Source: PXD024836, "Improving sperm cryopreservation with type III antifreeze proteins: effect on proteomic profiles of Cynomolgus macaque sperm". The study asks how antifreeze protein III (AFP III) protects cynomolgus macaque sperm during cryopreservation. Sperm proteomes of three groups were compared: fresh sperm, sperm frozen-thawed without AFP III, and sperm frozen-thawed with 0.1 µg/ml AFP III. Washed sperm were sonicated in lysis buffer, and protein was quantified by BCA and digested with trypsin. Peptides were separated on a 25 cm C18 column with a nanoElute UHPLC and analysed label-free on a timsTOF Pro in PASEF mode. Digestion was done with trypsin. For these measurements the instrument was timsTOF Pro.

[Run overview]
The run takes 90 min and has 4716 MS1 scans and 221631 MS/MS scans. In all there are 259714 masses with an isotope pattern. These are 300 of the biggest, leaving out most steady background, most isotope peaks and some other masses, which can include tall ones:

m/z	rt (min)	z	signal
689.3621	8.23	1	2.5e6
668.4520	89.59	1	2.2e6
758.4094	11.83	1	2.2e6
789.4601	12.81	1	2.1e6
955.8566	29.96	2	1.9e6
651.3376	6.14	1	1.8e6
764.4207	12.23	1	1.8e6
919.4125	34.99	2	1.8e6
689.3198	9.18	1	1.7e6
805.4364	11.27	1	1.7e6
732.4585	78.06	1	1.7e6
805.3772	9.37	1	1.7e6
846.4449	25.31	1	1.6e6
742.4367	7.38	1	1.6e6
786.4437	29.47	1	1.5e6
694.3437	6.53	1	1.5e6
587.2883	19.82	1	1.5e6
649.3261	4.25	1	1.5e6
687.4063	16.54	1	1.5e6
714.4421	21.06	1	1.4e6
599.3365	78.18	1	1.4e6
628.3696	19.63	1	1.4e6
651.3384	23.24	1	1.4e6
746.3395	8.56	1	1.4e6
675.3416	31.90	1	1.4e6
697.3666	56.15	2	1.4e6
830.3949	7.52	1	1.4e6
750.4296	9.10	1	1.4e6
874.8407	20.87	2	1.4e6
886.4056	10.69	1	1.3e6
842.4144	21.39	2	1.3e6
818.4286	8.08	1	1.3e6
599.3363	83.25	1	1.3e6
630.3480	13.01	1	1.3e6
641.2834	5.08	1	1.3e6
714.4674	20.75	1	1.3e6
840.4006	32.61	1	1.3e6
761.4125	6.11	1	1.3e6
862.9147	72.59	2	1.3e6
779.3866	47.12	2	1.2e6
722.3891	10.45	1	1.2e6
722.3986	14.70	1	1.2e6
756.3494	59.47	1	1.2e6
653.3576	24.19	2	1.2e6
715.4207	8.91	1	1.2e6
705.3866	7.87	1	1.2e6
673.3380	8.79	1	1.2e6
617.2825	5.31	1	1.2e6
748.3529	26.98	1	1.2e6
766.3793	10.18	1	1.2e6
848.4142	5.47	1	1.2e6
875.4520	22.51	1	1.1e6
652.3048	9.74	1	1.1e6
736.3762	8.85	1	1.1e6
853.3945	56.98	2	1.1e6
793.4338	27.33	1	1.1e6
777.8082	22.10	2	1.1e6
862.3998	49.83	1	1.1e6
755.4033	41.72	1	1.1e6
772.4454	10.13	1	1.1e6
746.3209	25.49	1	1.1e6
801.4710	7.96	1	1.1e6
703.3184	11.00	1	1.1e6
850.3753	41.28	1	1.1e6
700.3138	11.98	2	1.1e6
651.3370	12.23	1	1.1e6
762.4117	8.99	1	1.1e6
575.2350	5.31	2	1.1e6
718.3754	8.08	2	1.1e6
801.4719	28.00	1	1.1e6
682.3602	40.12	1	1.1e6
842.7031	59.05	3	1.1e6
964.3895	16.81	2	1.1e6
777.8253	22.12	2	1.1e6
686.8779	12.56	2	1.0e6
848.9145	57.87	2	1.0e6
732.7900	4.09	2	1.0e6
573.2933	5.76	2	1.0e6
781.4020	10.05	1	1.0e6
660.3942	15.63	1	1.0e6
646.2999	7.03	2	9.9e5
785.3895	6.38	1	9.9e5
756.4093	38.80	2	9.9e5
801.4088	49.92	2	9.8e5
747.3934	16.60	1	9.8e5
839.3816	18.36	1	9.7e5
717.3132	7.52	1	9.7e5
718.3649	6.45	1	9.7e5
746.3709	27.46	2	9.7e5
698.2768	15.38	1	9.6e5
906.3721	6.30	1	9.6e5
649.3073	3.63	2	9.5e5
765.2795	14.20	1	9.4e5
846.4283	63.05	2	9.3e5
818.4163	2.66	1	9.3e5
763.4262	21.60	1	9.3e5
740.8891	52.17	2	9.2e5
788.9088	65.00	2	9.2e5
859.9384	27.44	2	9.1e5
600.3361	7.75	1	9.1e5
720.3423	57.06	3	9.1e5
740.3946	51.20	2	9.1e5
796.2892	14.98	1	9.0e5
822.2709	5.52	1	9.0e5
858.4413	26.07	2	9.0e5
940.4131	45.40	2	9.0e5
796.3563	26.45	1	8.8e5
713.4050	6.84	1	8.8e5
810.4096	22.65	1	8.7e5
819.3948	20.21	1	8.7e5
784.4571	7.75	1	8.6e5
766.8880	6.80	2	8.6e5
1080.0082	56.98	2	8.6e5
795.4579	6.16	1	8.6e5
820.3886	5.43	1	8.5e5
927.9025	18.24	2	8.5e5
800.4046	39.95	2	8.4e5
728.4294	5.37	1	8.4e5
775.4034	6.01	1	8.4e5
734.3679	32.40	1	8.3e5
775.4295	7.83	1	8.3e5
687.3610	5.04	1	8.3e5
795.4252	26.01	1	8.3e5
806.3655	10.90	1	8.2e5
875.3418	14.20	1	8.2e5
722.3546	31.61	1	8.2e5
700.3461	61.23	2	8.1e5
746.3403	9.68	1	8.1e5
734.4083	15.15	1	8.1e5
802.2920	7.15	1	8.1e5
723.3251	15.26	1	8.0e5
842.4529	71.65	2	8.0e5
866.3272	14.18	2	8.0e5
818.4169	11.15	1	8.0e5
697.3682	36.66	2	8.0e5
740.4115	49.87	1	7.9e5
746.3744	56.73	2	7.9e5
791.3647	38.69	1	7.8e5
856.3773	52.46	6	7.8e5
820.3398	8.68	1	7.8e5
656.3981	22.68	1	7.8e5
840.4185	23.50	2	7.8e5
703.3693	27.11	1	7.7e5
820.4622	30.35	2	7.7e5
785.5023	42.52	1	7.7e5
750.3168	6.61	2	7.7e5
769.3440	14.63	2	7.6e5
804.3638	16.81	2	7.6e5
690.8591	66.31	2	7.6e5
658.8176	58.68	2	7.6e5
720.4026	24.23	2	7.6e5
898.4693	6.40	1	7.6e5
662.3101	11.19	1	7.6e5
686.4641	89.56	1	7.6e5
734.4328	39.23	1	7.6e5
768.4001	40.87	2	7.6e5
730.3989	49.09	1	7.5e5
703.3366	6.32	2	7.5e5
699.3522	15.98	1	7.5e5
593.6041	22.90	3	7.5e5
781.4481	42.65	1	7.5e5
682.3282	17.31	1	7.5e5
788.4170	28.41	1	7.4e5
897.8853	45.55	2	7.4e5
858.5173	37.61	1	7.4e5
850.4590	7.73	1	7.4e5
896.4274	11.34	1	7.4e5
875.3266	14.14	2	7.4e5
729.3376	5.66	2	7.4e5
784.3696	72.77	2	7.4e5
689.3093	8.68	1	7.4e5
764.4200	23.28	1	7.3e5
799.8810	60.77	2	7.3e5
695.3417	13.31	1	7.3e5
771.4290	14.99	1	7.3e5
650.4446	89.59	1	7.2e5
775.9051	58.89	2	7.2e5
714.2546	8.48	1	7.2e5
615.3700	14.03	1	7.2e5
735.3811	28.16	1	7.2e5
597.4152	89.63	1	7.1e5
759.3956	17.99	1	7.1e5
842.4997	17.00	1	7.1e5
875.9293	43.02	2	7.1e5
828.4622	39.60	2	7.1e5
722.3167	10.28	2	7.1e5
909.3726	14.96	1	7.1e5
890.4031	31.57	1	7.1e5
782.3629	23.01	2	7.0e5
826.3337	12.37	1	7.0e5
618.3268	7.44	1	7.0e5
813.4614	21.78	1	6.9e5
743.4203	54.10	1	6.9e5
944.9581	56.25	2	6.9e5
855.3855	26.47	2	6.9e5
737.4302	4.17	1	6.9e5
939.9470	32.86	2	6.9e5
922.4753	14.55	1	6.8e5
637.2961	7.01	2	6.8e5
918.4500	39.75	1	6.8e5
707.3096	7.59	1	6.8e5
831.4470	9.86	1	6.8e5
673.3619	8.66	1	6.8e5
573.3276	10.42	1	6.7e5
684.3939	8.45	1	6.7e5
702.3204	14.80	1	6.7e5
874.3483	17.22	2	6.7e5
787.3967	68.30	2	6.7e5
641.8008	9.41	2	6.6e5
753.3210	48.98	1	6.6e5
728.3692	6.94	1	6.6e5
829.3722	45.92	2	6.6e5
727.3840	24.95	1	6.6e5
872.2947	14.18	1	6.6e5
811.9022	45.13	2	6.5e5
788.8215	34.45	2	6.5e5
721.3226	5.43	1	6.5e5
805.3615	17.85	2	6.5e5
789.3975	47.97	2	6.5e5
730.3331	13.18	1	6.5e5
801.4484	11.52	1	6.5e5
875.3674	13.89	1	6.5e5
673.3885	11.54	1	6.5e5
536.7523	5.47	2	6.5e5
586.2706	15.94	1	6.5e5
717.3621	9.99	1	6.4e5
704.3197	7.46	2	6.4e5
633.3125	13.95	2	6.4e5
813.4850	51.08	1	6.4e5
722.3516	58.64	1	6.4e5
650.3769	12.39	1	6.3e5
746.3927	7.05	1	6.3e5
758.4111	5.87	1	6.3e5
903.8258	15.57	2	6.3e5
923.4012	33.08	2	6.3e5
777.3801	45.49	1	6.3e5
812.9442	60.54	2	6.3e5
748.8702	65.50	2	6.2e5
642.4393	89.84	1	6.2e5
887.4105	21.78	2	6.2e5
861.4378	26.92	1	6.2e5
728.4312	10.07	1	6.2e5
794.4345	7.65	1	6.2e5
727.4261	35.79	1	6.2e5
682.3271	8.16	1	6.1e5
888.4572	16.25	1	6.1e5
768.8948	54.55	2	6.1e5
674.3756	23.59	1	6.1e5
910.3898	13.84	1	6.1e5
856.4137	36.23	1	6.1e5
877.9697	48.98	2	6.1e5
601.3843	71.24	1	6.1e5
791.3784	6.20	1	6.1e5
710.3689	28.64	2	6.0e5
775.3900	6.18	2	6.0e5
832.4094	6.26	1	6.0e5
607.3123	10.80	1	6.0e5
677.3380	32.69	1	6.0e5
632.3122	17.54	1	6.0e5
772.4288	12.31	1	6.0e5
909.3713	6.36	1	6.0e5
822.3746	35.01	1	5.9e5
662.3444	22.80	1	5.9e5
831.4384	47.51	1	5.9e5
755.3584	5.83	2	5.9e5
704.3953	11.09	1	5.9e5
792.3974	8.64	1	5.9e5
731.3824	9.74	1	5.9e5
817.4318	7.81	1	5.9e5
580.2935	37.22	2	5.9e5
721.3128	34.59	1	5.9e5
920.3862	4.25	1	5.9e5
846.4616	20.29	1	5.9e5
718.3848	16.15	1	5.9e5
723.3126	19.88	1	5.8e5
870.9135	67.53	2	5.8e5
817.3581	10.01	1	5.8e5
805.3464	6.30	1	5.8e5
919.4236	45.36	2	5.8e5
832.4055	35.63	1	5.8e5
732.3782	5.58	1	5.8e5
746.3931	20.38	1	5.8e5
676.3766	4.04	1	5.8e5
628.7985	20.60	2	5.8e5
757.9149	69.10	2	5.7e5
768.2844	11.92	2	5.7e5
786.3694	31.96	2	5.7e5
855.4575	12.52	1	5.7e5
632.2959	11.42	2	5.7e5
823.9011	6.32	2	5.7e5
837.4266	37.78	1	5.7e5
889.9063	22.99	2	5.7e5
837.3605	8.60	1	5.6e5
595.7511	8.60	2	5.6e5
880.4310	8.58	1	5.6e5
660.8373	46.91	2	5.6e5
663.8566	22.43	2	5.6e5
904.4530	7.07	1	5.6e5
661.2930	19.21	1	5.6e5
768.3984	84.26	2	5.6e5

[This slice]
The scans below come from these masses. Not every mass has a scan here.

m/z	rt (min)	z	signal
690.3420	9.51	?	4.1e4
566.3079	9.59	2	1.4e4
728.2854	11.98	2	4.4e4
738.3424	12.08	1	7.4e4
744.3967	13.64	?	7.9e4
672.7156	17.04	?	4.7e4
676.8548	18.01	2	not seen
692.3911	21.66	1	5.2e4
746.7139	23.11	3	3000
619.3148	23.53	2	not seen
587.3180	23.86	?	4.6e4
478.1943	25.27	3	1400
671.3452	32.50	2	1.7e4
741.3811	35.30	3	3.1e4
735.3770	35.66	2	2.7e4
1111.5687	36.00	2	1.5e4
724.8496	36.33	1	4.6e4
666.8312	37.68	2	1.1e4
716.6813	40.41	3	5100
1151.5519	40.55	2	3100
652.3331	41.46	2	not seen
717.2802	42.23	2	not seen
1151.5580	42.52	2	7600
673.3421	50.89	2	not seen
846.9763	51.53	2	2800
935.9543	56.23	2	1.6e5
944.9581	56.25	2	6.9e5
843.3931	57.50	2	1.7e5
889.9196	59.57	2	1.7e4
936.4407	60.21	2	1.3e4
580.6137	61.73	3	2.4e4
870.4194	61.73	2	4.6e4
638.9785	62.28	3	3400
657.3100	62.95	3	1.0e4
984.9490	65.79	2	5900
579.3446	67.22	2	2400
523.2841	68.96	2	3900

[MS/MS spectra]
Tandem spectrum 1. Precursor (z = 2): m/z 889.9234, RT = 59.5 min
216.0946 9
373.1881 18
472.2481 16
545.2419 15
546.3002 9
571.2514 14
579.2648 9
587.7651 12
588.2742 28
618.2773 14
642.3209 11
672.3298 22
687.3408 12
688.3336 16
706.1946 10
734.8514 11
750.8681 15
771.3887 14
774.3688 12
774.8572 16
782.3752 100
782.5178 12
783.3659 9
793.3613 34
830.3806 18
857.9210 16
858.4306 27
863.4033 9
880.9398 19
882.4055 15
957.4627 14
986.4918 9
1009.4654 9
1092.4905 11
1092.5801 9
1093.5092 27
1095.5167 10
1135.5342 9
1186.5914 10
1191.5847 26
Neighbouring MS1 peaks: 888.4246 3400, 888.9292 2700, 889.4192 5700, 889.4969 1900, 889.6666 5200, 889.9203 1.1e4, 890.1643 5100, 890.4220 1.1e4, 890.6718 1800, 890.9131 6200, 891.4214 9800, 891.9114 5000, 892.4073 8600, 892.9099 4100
Likeliest peptide: SQPFQVAEVFTGHM[Oxidation]GK
Match confidence: 65%
Annotation:
- y14^2, 782.3752
- y7, 793.3613
- b5, 588.2742
- y11, 1191.5847
- internal-PFQVAE, 672.3298
- precursor-H2O^2, 880.9398
- precursor-CH4SO^2, 857.9210
- y5, 545.2419
- b5-NH3, 571.2514
- b6, 687.3408
- y10, 1092.4905
- b2, 216.0946
- b9, 986.4918

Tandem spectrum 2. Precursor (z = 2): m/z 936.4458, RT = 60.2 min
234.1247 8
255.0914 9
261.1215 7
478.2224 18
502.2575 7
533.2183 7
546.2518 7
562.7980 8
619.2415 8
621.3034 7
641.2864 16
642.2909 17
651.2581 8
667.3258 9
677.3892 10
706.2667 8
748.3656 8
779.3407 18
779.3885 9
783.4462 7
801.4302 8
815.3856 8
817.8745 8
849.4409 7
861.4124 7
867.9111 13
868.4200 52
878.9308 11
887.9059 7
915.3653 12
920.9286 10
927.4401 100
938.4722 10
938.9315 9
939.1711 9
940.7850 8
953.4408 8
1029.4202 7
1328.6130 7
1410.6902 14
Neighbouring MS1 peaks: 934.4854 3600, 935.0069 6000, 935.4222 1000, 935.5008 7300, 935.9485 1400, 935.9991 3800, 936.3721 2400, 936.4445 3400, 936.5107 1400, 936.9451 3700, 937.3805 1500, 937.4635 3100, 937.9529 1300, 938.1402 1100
Likeliest peptide: none found

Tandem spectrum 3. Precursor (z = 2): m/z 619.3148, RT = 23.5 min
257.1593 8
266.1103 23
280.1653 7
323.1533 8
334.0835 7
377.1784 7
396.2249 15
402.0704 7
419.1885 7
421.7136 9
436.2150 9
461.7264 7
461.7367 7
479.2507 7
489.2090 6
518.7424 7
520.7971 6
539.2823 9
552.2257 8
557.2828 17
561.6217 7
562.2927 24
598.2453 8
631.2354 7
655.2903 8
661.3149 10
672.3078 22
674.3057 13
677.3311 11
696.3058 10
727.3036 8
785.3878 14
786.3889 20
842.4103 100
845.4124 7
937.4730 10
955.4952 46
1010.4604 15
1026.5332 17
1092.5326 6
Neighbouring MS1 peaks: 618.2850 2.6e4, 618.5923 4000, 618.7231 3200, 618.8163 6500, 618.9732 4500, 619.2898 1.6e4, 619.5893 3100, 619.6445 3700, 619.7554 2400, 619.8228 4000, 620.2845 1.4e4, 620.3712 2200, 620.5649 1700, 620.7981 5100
Likeliest peptide: NPALGIDC[Carbamidomethyl]LHK
Match confidence: 99%
Annotation:
- y7, 842.4103
- y8, 955.4952
- y10^2, 562.2927
- b3-NH3, 266.1103
- y5, 672.3078
- y4, 557.2828
- y9, 1026.5332
- b4, 396.2249
- y6, 785.3878
- y8-H2O, 937.4730
- y7^2, 421.7136
- b5-NH3, 436.2150
- y5-NH3, 655.2903

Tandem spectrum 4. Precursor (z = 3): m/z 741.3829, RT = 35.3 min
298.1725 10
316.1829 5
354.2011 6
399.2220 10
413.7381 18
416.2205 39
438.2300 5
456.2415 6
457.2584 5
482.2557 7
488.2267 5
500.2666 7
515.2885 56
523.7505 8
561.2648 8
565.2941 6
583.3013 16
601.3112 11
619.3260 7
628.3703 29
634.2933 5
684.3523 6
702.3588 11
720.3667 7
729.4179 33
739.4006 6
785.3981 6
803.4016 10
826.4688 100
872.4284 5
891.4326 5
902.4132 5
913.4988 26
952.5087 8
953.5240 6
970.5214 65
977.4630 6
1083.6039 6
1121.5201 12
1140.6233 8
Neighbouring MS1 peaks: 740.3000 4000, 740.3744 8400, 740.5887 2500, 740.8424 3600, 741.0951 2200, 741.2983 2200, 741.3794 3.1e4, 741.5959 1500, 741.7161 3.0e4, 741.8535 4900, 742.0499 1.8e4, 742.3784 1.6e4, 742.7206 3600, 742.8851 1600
Likeliest peptide: TTITTTTTSSSGLGSPTIVGSPR
Match confidence: 99%
Annotation:
- y8, 826.4688
- y10, 970.5214
- y5, 515.2885
- y4, 416.2205
- y7, 729.4179
- y6, 628.3703
- y9, 913.4988
- y8^2, 413.7381
- b12-H2O, 1121.5201
- b7-H2O, 702.3588
- b6-H2O, 601.3112
- b3-H2O, 298.1725
- b4-H2O, 399.2220
- b8-H2O, 803.4016
- y10-H2O, 952.5087
- y12, 1140.6233
- b5-H2O, 500.2666
- b6, 619.3260
- b7, 720.3667
- b10-H2O, 977.4630
- y11, 1083.6039
- y9^2, 457.2584
- b3, 316.1829

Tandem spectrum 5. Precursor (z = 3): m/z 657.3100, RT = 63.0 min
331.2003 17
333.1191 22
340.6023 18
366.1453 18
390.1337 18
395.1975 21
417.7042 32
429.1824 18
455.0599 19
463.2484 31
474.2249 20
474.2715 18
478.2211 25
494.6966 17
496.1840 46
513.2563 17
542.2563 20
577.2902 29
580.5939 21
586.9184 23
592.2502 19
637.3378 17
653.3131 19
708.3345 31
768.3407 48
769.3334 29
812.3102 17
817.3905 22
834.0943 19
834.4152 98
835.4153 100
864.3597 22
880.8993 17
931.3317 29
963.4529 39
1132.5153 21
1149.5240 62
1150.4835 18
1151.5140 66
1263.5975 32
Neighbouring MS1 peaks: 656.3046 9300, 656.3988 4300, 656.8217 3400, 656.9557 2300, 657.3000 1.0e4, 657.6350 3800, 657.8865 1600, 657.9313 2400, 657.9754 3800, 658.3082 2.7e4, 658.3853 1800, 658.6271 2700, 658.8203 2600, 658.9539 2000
Likeliest peptide: VLYSNMLGEENT[Dehydrated]YLWR
Match confidence: 40%
Annotation:
- y6 13C, 835.4153
- y6, 834.4152
- y9, 1149.5240
- y7, 963.4529
- b6, 708.3345
- b4, 463.2484
- b5, 577.2902
- internal-LYSN, 478.2211
- internal-SNM, 333.1191
- y6-NH3, 817.3905
- internal-NT[Dehydrated]YL, 474.2249
- y3, 474.2715
- y4, 637.3378

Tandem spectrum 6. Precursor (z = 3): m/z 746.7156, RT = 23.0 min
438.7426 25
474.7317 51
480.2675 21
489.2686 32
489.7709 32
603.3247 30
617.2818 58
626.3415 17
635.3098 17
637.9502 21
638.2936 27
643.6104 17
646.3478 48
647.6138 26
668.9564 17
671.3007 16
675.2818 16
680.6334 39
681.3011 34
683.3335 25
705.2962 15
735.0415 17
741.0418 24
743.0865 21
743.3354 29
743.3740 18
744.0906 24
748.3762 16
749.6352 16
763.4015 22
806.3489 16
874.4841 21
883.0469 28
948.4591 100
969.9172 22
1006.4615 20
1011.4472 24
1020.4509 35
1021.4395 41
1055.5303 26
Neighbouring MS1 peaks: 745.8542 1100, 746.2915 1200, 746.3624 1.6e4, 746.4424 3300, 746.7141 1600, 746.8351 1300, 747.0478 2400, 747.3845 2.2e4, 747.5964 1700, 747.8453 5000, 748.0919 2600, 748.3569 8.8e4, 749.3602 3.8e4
Likeliest peptide: KPSALEHITVEC[Carbamidomethyl]QVGNVTQK
Match confidence: 90%
Annotation:
- y6, 646.3478
- b9^2 13C, 489.7709
- b9^2, 489.2686
- b11^2, 603.3247
- y19^2, 1055.5303
- b12^2, 683.3335
- b8^2, 438.7426
- precursor-NH3^3, 741.0418
- b7, 763.4015
- b9-H2O^2, 480.2675
- internal-PSALEH, 635.3098
- b6, 626.3415

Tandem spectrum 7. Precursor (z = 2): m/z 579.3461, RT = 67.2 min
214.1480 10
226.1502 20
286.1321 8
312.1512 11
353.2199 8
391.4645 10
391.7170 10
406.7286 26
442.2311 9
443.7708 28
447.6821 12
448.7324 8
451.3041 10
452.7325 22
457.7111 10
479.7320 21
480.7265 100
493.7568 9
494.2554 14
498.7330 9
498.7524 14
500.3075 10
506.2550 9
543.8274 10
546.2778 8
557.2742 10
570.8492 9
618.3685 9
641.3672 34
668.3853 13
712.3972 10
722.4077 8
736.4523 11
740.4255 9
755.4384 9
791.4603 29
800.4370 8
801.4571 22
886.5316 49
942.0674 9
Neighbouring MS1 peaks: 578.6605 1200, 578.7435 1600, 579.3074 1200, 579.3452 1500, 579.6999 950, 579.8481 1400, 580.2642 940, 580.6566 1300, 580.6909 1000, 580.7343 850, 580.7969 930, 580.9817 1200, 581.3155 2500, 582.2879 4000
Likeliest peptide: ASLLT[Dehydrated]SLMLVK
Match confidence: 15%
Runners-up: ASLLTS[Dehydrated]LMLVK (10%)
Positional isomers that this scan does not fully resolve.
Annotation for the first candidate:
- y8, 886.5316
- y8^2, 443.7708
- b7, 668.3853
- y9^2, 500.3075
- y10^2, 543.8274
- y7-H2O, 755.4384

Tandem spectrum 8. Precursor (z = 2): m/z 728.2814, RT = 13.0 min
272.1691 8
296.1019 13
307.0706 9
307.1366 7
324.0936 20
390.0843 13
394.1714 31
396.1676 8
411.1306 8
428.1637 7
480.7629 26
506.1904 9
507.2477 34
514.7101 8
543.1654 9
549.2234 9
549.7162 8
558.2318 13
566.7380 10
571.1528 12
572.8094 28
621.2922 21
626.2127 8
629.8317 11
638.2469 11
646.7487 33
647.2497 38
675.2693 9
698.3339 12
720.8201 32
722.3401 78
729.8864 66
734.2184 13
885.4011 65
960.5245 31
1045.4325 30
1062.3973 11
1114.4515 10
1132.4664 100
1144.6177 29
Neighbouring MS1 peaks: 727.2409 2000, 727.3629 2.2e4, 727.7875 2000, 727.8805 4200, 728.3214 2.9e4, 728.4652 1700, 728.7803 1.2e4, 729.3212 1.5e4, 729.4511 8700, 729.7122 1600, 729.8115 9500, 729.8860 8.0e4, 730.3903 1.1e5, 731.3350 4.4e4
Likeliest peptide: YC[Carbamidomethyl]SC[Carbamidomethyl]YTNLSC[Carbamidomethyl]K
Match confidence: 99%
Annotation:
- y9, 1132.4664
- y6, 722.3401
- y7, 885.4011
- y10^2 13C, 647.2497
- y4, 507.2477
- y10^2, 646.7487
- y3, 394.1714
- y8, 1045.4325
- y5, 621.2922
- b2, 324.0936
- b5, 734.2184
- a2, 296.1019
- y9-NH3^2, 558.2318
- b4, 571.1528
- b8, 1062.3973
- y10-NH3^2, 638.2469
- y9-H2O, 1114.4515
- y9^2, 566.7380
- a4, 543.1654
- b3, 411.1306
- y8-NH3^2, 514.7101
- y2, 307.1366

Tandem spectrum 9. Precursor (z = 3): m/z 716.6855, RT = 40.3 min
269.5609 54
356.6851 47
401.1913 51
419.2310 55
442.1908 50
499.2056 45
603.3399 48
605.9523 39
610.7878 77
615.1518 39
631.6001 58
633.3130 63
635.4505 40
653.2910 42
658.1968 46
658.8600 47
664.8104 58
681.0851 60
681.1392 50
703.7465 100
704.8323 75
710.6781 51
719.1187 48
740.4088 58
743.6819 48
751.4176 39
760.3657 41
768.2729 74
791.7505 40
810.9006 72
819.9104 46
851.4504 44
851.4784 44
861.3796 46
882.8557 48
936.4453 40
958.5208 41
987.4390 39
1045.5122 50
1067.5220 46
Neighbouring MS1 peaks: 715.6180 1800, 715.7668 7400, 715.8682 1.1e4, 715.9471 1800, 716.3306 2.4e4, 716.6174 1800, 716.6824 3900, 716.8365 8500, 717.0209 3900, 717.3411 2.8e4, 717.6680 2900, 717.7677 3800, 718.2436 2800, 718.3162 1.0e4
Likeliest peptide: RNPFPKPDESETFIDSIR
Match confidence: 60%
Annotation:
- b6, 740.4088
- b7^2, 419.2310
- precursor-H2O^3, 710.6781
- y5, 603.3399
- y9, 1067.5220
- y7, 851.4504
- y13-NH3^2, 760.3657

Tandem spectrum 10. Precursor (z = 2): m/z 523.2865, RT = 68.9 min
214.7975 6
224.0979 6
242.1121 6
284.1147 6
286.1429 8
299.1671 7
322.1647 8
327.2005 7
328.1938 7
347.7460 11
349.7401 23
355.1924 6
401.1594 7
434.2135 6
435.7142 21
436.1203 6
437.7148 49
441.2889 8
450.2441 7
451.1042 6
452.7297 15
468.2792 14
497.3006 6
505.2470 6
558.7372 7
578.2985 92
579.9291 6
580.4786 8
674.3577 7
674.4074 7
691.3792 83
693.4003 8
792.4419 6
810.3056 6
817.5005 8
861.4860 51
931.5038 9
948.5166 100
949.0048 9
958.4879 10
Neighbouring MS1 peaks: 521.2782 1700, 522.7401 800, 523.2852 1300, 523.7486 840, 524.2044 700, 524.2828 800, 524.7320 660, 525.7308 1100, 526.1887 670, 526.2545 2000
Likeliest peptide: PSGILGAFQR
Match confidence: 99%
Annotation:
- y9, 948.5166
- y5, 578.2985
- y6, 691.3792
- y8, 861.4860
- b5, 468.2792
- y9-NH3, 931.5038
- y2-NH3, 286.1429
- y3, 450.2441
- y6-NH3, 674.3577
- a4, 327.2005
- b3, 242.1121
- b4, 355.1924
- b3-H2O, 224.0979

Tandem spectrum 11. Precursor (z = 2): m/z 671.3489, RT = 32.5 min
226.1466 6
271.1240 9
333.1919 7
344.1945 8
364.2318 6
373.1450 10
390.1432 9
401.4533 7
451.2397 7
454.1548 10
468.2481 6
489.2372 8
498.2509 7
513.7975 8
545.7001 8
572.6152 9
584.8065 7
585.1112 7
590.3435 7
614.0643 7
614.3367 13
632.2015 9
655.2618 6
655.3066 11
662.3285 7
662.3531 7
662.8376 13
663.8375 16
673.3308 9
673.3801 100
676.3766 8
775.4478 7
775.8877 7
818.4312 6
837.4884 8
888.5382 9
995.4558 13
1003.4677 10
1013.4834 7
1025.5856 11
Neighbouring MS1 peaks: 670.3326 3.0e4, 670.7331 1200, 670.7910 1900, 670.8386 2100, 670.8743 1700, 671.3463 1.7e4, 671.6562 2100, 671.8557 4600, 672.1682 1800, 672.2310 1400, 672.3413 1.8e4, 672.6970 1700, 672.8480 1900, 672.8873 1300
Likeliest peptide: DSNHSLVLESLK
Match confidence: 60%
Annotation:
- precursor-NH3^2, 662.8376
- y9, 1025.5856
- y8, 888.5382
- b9-H2O^2, 489.2372
- b9^2, 498.2509
- precursor-H2O^2, 662.3531

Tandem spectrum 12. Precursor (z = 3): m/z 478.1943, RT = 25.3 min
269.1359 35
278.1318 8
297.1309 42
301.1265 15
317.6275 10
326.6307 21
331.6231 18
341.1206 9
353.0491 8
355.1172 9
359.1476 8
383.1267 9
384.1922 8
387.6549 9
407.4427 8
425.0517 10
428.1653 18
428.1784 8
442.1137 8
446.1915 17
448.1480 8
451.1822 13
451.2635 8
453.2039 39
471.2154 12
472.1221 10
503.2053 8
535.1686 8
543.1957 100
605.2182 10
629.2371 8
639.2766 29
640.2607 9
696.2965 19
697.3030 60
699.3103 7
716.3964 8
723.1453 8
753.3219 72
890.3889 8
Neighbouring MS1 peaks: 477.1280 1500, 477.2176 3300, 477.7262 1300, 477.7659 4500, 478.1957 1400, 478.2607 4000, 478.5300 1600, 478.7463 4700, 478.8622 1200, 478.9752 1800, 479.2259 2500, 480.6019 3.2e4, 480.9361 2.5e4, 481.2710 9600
Likeliest peptide: QWMD[Dehydrated]HGGWYDR
Match confidence: 55%
Annotation:
- b4, 543.1957
- y6, 753.3219
- b2-H2O, 297.1309
- y3, 453.2039
- y4, 639.2766
- y5, 696.2965
- b5-H2O^2, 331.6231
- b3, 446.1915
- internal-GGW, 301.1265
- y7, 890.3889
- b3-H2O, 428.1784

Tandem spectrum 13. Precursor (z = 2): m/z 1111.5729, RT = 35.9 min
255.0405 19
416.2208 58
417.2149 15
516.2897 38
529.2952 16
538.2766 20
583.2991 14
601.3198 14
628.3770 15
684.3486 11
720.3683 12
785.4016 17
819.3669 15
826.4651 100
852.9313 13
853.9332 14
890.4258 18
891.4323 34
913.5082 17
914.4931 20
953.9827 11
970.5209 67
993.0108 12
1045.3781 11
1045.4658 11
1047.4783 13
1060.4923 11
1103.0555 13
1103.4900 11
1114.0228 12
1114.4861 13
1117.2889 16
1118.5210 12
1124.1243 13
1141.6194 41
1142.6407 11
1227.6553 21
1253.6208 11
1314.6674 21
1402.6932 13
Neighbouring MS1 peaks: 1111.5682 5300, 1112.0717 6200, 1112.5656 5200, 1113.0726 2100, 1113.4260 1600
The same neutral mass as scan 4, at another charge. The peaks in common include scan 4's b7, y4, y6, y8, y9 and y10.
Likeliest peptide: TTITTTTTSSSGLGSPTIVGSPR
Match confidence: 90%
Annotation:
- y8, 826.4651
- y10, 970.5209
- y4, 416.2208
- y13, 1227.6553
- y9, 913.5082
- y6, 628.3770
- y18^2, 852.9313
- precursor-NH3^2, 1103.0555
- b7, 720.3683
- y20^2, 953.9827

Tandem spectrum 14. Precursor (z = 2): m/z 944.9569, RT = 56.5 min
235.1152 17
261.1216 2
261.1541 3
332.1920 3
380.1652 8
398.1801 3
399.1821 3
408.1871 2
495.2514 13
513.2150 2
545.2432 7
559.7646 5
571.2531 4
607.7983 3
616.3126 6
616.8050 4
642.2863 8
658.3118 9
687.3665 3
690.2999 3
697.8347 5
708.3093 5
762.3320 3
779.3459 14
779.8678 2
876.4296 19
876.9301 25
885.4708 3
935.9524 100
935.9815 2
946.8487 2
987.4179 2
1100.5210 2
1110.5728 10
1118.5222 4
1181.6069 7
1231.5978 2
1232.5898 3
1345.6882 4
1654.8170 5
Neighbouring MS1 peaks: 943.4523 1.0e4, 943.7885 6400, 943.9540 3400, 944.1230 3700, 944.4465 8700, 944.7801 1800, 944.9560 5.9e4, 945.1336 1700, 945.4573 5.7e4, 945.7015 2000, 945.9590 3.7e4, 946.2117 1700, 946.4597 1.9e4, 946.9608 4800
Likeliest peptide: HPYFYAPELLYYANK
Match confidence: 99%
Annotation:
- precursor-H2O^2, 935.9524
- y14^2 13C, 876.9301
- y14^2, 876.4296
- b2, 235.1152
- b6, 779.3459
- y4, 495.2514
- y9, 1110.5728
- y5, 658.3118
- internal-PYFYA, 642.2863
- b3-H2O, 380.1652
- b4, 545.2432
- y10, 1181.6069
- b10^2, 616.3126
- b9^2, 559.7646
- b5, 708.3093
- y13, 1654.8170
- b11^2, 697.8347
- internal-PYFY, 571.2531
- b9, 1118.5222
- y3, 332.1920
- b3, 398.1801
- y2, 261.1541
- b5-H2O, 690.2999
- b9-H2O, 1100.5210
- internal-PYF, 408.1871
- b10, 1231.5978
- b8-H2O, 987.4179
- internal-PY, 261.1216

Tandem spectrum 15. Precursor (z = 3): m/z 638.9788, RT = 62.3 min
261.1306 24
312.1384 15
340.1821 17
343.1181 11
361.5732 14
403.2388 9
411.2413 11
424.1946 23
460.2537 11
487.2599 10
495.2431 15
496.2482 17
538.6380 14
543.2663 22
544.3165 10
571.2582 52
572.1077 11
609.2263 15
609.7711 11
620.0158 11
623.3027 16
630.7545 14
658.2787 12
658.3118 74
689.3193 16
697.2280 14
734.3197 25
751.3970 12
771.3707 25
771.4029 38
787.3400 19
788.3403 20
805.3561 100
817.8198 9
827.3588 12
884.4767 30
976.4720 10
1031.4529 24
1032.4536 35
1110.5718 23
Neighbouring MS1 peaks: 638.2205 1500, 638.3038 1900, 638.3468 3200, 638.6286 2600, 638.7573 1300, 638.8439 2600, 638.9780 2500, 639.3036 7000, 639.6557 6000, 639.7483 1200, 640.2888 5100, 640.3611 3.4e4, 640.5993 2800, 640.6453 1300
Relative to scan 14, the neutral mass is about 26.02 Da heavier. Shared peaks include scan 14's y4, y5 and y9. Shifted by that mass: that scan's b2 to 261.1306, b3 to 424.1946, b4 to 571.2582, b5 to 734.3197, b6 to 805.3561.
Likeliest peptide: [Delta:H(2)C(2)]-HPYFYAPELLYYANK
Match confidence: 75%
Annotation:
- b6, 805.3561
- y5, 658.3118
- b4, 571.2582
- y6, 771.4029
- y7, 884.4767
- b5, 734.3197
- b8, 1031.4529
- b2, 261.1306
- y9, 1110.5718
- b3, 424.1946
- a4, 543.2663
- b6-H2O, 787.3400
- internal-PEL, 340.1821
- y4, 495.2431

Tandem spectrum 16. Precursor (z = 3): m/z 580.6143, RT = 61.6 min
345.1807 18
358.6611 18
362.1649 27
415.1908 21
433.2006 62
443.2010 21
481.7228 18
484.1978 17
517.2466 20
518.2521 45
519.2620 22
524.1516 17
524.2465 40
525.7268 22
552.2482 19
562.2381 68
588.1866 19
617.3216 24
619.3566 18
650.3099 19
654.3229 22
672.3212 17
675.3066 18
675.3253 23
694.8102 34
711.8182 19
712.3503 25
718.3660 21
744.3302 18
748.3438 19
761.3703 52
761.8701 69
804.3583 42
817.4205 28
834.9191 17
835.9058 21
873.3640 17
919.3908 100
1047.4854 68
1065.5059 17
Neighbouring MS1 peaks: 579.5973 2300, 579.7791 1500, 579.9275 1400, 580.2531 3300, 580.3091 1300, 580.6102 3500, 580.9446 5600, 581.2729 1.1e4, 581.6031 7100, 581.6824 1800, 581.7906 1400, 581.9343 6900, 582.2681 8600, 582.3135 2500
Likeliest peptide: AFVDFLKDEIEEER
Match confidence: 99%
Annotation:
- y7, 919.3908
- y12^2 13C, 761.8701
- y4, 562.2381
- y8, 1047.4854
- b4, 433.2006
- y12^2, 761.3703
- y6, 804.3583
- y8^2, 524.2465
- internal-FVD, 362.1649
- y5, 675.3253
- b11^2, 654.3229
- b4-H2O, 415.1908
- b9, 1065.5059
- y13^2, 834.9191

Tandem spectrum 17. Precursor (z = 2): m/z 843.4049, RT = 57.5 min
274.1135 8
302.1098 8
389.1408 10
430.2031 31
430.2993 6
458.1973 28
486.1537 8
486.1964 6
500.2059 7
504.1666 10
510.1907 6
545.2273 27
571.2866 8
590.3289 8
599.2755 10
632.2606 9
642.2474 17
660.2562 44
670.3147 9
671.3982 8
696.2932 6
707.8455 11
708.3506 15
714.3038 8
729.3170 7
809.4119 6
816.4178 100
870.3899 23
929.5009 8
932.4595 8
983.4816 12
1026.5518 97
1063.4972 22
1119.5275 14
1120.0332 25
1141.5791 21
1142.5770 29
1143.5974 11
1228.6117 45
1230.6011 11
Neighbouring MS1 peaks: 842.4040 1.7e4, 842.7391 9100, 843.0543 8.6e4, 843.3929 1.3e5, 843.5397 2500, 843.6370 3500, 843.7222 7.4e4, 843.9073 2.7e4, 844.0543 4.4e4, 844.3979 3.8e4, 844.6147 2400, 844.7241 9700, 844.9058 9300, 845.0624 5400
Likeliest peptide: GVDWSDPLPEC[Carbamidomethyl]VIAK
Match confidence: 99%
Annotation:
- y7, 816.4178
- y9, 1026.5518
- y11, 1228.6117
- b6, 660.2562
- a4, 430.2031
- y10 13C, 1142.5770
- b4, 458.1973
- b5, 545.2273
- b8, 870.3899
- y10, 1141.5791
- b6-H2O, 642.2474
- y12^2 13C, 708.3506
- y12^2, 707.8455
- internal-DWS, 389.1408
- internal-DWSD, 504.1666
- internal-PEC[Carbamidomethyl]VI, 599.2755
- internal-PEC[Carbamidomethyl]VIA, 670.3147
- a6, 632.2606
- y10^2, 571.2866
- internal-WS, 274.1135
- internal-DW, 302.1098
- y5, 590.3289
- y8, 929.5009
- internal-PEC[Carbamidomethyl]V, 486.1964
- y4, 430.2993

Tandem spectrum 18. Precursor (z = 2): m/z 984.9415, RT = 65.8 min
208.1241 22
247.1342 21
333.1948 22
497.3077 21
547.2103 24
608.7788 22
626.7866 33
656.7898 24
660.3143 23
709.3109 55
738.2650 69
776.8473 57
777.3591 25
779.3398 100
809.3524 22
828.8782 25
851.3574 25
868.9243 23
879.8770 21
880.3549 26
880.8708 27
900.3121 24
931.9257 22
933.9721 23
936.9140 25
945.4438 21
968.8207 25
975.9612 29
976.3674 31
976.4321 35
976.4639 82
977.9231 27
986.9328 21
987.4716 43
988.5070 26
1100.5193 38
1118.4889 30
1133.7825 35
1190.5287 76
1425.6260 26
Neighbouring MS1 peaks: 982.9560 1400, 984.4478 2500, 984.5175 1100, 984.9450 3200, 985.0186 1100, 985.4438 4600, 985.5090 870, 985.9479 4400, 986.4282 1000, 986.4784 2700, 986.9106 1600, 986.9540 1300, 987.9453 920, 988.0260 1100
Likeliest peptide: no confident match

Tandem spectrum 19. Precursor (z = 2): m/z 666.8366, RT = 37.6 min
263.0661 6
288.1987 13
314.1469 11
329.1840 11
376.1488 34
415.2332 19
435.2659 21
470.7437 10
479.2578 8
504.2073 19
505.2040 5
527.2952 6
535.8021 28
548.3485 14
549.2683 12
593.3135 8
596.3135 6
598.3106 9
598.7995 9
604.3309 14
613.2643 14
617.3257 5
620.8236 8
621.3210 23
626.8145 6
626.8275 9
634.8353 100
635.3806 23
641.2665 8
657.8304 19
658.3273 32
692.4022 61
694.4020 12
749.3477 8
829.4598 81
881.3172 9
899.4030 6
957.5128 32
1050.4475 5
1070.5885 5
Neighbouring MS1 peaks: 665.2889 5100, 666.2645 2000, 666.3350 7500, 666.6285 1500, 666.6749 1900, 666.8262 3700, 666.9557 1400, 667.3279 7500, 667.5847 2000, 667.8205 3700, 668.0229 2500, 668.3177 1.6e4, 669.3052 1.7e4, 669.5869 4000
Likeliest peptide: M[Oxidation]DLQHGSLFLR
Match confidence: 99%
Annotation:
- precursor-CH4SO^2, 634.8353
- y7, 829.4598
- y6, 692.4022
- b3, 376.1488
- precursor-NH3^2, 658.3273
- y8, 957.5128
- y9^2, 535.8021
- y5, 635.3806
- y3, 435.2659
- y7^2, 415.2332
- b4, 504.2073
- precursor-H2O^2, 657.8304
- y4, 548.3485
- a5, 613.2643
- y2, 288.1987
- y8-NH3^2, 470.7437
- y10^2, 593.3135
- b5, 641.2665
- y8^2, 479.2578
- y9-NH3^2, 527.2952
- b2, 263.0661
- y9, 1070.5885

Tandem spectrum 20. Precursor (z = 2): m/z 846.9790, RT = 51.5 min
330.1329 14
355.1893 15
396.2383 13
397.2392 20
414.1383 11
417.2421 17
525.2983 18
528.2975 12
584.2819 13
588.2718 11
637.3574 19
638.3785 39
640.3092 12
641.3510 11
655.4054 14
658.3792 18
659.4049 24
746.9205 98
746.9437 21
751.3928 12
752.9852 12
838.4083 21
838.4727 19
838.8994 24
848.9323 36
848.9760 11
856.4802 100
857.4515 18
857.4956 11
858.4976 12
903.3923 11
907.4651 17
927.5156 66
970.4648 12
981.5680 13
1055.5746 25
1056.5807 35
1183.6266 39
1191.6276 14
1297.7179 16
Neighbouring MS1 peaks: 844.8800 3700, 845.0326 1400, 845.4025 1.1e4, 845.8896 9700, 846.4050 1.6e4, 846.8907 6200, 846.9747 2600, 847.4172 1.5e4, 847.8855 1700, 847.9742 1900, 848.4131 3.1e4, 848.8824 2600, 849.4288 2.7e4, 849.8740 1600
Likeliest peptide: LSPVLQQAPTQLLER
Match confidence: 99%
Annotation:
- y7, 856.4802
- y13^2, 746.9205
- y8, 927.5156
- b6, 638.3785
- y10, 1183.6266
- y9, 1055.5746
- b4, 397.2392
- precursor-NH3^2, 838.4727
- internal-PVLQQA, 637.3574
- y5, 658.3792
- y3, 417.2421
- y9^2, 528.2975
- y5-NH3, 641.3510

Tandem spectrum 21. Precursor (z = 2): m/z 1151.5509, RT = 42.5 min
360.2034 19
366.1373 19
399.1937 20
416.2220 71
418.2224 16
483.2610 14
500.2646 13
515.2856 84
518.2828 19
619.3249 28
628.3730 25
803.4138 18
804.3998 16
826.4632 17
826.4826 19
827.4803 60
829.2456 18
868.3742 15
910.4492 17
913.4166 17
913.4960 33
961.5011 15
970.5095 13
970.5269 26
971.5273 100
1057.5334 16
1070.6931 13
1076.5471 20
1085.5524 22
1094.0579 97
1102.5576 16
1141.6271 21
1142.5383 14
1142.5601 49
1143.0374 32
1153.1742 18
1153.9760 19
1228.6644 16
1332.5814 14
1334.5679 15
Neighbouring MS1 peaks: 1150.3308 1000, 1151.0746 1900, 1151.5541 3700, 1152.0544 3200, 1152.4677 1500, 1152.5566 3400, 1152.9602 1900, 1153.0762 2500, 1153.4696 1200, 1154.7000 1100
Likeliest peptide: TTITTTTTSS[Phospho]SGLGSPTIVGSPR
Match confidence: 35%
Runners-up: TTITTTTTSSS[Phospho]GLGSPTIVGSPR (30%); TTITTTTTS[Phospho]SSGLGSPTIVGSPR (15%)
Positional isomers that this scan does not fully resolve.
Annotation for the first candidate:
- y5, 515.2856
- y4, 416.2220
- precursor-H2O^2, 1142.5601
- y9, 913.4960
- precursor-NH3^2, 1143.0374
- b6, 619.3249
- y10, 970.5269
- y6, 628.3730
- y4-NH3, 399.1937
- b5, 518.2828
- y8, 826.4826
- b8-H2O, 803.4138
- precursor-H3PO4^2, 1102.5576
- b13, 1332.5814
- b5-H2O, 500.2646

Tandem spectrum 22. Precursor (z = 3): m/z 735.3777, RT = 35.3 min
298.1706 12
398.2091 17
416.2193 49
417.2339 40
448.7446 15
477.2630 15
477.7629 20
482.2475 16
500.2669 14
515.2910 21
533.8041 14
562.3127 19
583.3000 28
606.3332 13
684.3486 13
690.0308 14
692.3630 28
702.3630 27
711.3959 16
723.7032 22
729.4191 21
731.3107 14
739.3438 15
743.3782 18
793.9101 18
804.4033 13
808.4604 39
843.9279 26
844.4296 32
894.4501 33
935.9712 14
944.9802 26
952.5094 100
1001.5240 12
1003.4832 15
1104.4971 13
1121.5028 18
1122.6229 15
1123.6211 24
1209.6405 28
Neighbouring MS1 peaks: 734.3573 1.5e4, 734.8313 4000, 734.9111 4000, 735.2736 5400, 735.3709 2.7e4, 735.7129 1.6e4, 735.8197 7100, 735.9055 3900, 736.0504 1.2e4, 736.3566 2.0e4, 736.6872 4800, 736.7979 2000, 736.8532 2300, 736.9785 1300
Likeliest peptide: no confident match

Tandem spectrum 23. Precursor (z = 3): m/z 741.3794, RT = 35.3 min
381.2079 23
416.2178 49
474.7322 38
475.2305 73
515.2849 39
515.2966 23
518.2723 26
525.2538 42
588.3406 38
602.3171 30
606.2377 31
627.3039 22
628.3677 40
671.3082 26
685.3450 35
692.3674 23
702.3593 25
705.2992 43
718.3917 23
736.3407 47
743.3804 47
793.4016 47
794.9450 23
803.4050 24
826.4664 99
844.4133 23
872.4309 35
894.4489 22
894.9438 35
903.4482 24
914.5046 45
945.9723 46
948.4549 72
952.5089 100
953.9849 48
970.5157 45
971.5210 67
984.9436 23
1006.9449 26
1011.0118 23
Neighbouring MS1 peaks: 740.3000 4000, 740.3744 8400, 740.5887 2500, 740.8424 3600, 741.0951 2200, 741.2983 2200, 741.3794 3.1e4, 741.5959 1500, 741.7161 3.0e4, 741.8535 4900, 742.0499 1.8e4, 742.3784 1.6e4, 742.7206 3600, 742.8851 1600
Same precursor as scan 4 and at about the same time. The peaks in common include that scan's y4, y5, y6, y8 and y10.
Likeliest peptide: TTITTTTTSSSGLGSPTIVGSPR
Match confidence: 90%
Annotation:
- y10-H2O, 952.5089
- y8, 826.4664
- y4, 416.2178
- y20^2, 953.9849
- y16-NH3^2, 743.3804
- y17-H2O^2, 793.4016
- y10, 970.5157
- y6, 628.3677
- y5, 515.2849
- y19-NH3^2, 894.9438
- b5, 518.2723
- b7-H2O, 702.3593
- b8-H2O, 803.4050
- y19^2, 903.4482
- y18-NH3^2, 844.4133
- y19-H2O^2, 894.4489

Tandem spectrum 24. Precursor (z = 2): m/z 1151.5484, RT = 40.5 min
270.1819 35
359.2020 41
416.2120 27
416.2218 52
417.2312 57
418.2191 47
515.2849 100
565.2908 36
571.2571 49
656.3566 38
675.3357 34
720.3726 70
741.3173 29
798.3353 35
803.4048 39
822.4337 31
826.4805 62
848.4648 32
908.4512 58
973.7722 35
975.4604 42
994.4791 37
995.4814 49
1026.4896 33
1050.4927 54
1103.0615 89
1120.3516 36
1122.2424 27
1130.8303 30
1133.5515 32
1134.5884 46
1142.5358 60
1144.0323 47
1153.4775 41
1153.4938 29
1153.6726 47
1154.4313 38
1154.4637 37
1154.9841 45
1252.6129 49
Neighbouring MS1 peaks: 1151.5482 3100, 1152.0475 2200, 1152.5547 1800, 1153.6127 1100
Relative to scan 13, this peptide measures about 79.95 Da heavier. Recurring here: scan 13's b7, y4 and y8. Shifted by that mass: scan 13's y10 to 1050.4927.
Likeliest peptide: TTITTTTTSSSGLGS[Phospho]PTIVGSPR
Match confidence: 80%
Annotation:
- y5, 515.2849
- b7, 720.3726
- y8, 826.4805
- b9, 908.4512
- b4, 417.2312
- y10, 1050.4927
- y4, 416.2218
- b10, 995.4814
- b13, 1252.6129
- y9-H2O, 975.4604
- y3, 359.2020
- b8-H2O, 803.4048

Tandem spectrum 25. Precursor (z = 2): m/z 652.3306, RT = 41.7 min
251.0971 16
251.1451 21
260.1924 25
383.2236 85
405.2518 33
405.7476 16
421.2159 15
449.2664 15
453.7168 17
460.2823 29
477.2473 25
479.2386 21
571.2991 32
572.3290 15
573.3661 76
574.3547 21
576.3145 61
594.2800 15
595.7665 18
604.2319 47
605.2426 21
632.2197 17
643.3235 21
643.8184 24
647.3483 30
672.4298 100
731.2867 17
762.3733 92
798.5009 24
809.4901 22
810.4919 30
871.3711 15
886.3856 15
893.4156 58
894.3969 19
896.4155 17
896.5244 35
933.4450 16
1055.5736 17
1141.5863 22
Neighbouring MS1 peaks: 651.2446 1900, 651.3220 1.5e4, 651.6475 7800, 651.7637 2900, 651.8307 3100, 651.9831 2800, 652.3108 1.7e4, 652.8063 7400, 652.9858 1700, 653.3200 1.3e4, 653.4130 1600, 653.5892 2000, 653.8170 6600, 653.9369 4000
Likeliest peptide: YDESHVITALR
Match confidence: 99%
Annotation:
- y6, 672.4298
- y5, 573.3661
- a5, 604.2319
- y8, 896.5244
- y7^2, 405.2518
- y4, 460.2823
- precursor-NH3^2, 643.8184
- y7, 809.4901
- precursor-H2O^2, 643.3235
- b6, 731.2867
- b5, 632.2197
- a2, 251.0971

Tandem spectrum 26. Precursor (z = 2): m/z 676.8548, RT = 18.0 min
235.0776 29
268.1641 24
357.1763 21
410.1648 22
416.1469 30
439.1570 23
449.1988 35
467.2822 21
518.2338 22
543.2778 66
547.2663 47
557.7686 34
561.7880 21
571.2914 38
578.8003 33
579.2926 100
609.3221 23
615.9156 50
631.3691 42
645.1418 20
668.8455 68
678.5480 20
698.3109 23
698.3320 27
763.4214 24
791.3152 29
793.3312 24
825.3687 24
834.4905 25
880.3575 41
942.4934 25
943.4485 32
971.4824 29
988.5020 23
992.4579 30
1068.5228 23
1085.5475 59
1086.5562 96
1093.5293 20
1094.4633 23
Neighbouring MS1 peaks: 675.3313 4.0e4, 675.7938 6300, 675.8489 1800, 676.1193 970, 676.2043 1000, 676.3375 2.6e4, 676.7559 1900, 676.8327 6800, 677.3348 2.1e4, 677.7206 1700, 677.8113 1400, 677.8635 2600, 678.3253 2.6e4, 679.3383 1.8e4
Likeliest peptide: PVAPQNDKNEIK
Match confidence: 85%
Annotation:
- y9^2, 543.2778
- y9, 1085.5475
- b10^2, 547.2663
- y5, 631.3691
- y10^2, 578.8003
- y8-NH3, 971.4824
- b3, 268.1641
- y8, 988.5020
- y9-NH3, 1068.5228
- internal-NEI, 357.1763
- b10, 1093.5293

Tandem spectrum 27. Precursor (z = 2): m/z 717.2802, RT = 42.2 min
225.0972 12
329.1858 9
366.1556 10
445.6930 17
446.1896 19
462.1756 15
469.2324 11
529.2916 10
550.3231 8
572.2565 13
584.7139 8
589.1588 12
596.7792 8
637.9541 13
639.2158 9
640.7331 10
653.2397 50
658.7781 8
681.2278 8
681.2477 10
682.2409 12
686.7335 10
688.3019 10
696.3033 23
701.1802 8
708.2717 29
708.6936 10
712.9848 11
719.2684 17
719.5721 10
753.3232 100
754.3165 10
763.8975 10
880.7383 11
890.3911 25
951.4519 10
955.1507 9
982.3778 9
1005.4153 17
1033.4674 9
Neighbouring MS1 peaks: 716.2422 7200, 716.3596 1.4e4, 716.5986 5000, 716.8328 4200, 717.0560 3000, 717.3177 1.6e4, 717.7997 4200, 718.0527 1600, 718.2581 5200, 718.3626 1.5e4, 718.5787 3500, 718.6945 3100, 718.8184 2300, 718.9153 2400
Likeliest peptide: [Gln->pyro-Glu]-QWMDHGGWYDR
Match confidence: 90%
Annotation:
- y6, 753.3232
- precursor-H2O^2, 708.2717
- y7, 890.3911
- y5, 696.3033
- y7^2, 445.6930
- y8, 1005.4153
- b5, 681.2477

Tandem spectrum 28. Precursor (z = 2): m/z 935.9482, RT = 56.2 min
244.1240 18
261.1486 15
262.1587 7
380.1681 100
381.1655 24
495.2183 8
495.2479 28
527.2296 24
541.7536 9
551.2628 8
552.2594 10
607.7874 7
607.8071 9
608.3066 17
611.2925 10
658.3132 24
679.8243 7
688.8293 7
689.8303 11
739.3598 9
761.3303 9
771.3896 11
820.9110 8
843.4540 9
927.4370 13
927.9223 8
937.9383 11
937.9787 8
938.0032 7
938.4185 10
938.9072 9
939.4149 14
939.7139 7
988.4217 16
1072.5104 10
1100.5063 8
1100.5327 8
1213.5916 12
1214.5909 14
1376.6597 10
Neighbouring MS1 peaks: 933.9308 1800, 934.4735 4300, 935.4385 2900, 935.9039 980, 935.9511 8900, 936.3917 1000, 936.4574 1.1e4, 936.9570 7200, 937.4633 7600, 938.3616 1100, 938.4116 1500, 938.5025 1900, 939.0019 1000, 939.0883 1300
Likeliest peptide: no peptide assigned

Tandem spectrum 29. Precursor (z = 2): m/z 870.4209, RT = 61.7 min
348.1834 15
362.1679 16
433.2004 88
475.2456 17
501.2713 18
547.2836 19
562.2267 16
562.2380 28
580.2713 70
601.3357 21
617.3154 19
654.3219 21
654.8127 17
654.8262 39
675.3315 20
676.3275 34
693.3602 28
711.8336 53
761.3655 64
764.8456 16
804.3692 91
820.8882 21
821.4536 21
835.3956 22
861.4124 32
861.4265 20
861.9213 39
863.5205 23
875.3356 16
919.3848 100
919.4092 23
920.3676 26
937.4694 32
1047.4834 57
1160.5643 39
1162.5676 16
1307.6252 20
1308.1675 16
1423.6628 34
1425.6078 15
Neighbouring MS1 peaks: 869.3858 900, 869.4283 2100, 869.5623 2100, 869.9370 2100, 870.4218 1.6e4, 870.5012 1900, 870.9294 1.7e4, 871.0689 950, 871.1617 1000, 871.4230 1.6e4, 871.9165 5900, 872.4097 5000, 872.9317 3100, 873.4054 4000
Same neutral mass as scan 16, in a different charge state and at about the same time. Shared peaks include that scan's b4, b11^2, y4, y5, y6, y7, y8 and y12^2.
Likeliest peptide: AFVDFLKDEIEEER
Match confidence: 99%
Annotation:
- y6, 804.3692
- b4, 433.2004
- b5, 580.2713
- y12^2, 761.3655
- y8, 1047.4834
- y11^2, 711.8336
- precursor-NH3^2, 861.9213
- y9, 1160.5643
- y4, 562.2380
- b6, 693.3602
- y7, 919.4092
- b11^2, 654.3219
- b7, 821.4536
- precursor-H2O^2, 861.4265
- y10, 1307.6252
- y5, 675.3315
- internal-FVD, 362.1679

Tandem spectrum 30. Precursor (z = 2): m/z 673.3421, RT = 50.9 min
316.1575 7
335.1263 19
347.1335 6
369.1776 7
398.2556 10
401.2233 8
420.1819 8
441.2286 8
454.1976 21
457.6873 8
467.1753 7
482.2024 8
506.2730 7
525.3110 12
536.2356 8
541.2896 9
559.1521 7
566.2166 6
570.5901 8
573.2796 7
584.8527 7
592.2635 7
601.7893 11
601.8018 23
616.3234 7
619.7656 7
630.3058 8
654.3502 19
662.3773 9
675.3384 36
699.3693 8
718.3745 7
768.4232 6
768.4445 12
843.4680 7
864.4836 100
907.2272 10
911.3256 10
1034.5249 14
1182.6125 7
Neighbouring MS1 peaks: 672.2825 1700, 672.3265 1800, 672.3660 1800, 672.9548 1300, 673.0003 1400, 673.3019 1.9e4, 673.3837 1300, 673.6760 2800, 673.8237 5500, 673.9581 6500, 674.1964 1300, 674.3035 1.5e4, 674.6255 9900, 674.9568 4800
Likeliest peptide: YGNFPLEQHLK
Match confidence: 85%
Annotation:
- y7, 864.4836
- y5, 654.3502
- y4, 525.3110
- b4, 482.2024
- y10, 1182.6125

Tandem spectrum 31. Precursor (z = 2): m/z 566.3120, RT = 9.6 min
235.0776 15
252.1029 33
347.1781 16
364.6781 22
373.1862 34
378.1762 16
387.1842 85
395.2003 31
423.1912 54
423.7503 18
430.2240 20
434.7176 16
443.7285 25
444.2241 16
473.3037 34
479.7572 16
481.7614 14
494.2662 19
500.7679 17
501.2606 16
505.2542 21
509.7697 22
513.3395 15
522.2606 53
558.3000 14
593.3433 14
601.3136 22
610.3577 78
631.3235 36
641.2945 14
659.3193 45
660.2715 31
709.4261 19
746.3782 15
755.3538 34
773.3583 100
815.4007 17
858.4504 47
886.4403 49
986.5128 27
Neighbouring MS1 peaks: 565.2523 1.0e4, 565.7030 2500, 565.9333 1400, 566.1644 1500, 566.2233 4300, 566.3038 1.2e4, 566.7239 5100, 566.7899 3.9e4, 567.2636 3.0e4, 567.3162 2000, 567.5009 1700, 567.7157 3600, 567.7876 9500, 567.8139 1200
Likeliest peptide: LGDHVHNLVK
Match confidence: 99%
Annotation:
- b7, 773.3583
- b7^2, 387.1842
- y5, 610.3577
- b4, 423.1912
- b5, 522.2606
- b8, 886.4403
- a8, 858.4504
- b6, 659.3193
- a6, 631.3235
- y4, 473.3037
- b7-H2O, 755.3538
- a4, 395.2003
- b8^2, 443.7285
- y9^2, 509.7697
- y6, 709.4261
- a5, 494.2662
- y7^2, 423.7503
- y9-H2O^2, 500.7679
- b7-H2O^2, 378.1762
- y9-NH3^2, 501.2606
- b8-H2O^2, 434.7176

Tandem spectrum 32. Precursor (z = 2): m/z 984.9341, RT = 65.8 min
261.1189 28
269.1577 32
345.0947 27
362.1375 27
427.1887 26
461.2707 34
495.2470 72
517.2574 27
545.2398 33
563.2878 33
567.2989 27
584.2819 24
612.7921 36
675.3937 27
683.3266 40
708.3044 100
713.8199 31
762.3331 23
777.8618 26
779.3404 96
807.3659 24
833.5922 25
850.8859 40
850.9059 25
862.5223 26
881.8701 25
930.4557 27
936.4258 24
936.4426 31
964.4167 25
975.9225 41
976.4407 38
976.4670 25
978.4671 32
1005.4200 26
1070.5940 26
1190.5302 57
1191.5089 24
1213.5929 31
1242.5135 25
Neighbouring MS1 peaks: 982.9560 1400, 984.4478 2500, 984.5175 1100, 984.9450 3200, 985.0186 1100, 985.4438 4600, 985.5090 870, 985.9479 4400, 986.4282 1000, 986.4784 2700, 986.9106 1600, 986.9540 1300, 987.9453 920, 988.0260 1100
Likeliest peptide: HPYFYAPELLY[Phospho]YANK
Match confidence: 45%
Annotation:
- b5, 708.3044
- b6, 779.3404
- y4, 495.2470
- y9, 1190.5302
- precursor-H2O^2, 975.9225
- b4, 545.2398
- b10-H2O, 1213.5929
- b8, 1005.4200

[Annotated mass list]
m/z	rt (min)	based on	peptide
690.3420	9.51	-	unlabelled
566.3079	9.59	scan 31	LGDHVHNLVK
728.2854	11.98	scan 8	YC[Carbamidomethyl]SC[Carbamidomethyl]YTNLSC[Carbamidomethyl]K
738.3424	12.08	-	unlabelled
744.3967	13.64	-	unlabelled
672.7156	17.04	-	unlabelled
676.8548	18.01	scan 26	PVAPQNDKNEIK
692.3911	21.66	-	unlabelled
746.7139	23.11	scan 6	KPSALEHITVEC[Carbamidomethyl]QVGNVTQK
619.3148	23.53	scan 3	NPALGIDC[Carbamidomethyl]LHK
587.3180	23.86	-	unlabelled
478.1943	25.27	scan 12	QWMD[Dehydrated]HGGWYDR (uncertain)
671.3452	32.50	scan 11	DSNHSLVLESLK (uncertain)
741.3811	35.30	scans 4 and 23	TTITTTTTSSSGLGSPTIVGSPR
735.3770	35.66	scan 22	unlabelled
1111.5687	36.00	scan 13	TTITTTTTSSSGLGSPTIVGSPR
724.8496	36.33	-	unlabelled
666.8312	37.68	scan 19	M[Oxidation]DLQHGSLFLR
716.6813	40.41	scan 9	RNPFPKPDESETFIDSIR (uncertain)
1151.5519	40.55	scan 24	TTITTTTTSSSGLGS[Phospho]PTIVGSPR (uncertain)
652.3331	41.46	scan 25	YDESHVITALR
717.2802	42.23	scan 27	[Gln->pyro-Glu]-QWMDHGGWYDR
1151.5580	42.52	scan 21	TTITTTTTSS[Phospho]SGLGSPTIVGSPR (only a guess)
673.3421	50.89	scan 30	YGNFPLEQHLK
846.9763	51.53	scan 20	LSPVLQQAPTQLLER
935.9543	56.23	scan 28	unlabelled
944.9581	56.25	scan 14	HPYFYAPELLYYANK
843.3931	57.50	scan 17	GVDWSDPLPEC[Carbamidomethyl]VIAK
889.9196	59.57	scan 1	SQPFQVAEVFTGHM[Oxidation]GK (uncertain)
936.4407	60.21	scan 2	unlabelled
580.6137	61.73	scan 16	AFVDFLKDEIEEER
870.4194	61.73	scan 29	AFVDFLKDEIEEER
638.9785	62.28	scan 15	[Delta:H(2)C(2)]-HPYFYAPELLYYANK (uncertain)
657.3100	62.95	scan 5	VLYSNMLGEENT[Dehydrated]YLWR (only a guess)
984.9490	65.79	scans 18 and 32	HPYFYAPELLY[Phospho]YANK (only a guess)
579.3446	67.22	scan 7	ASLLT[Dehydrated]SLMLVK (only a guess)
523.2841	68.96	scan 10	PSGILGAFQR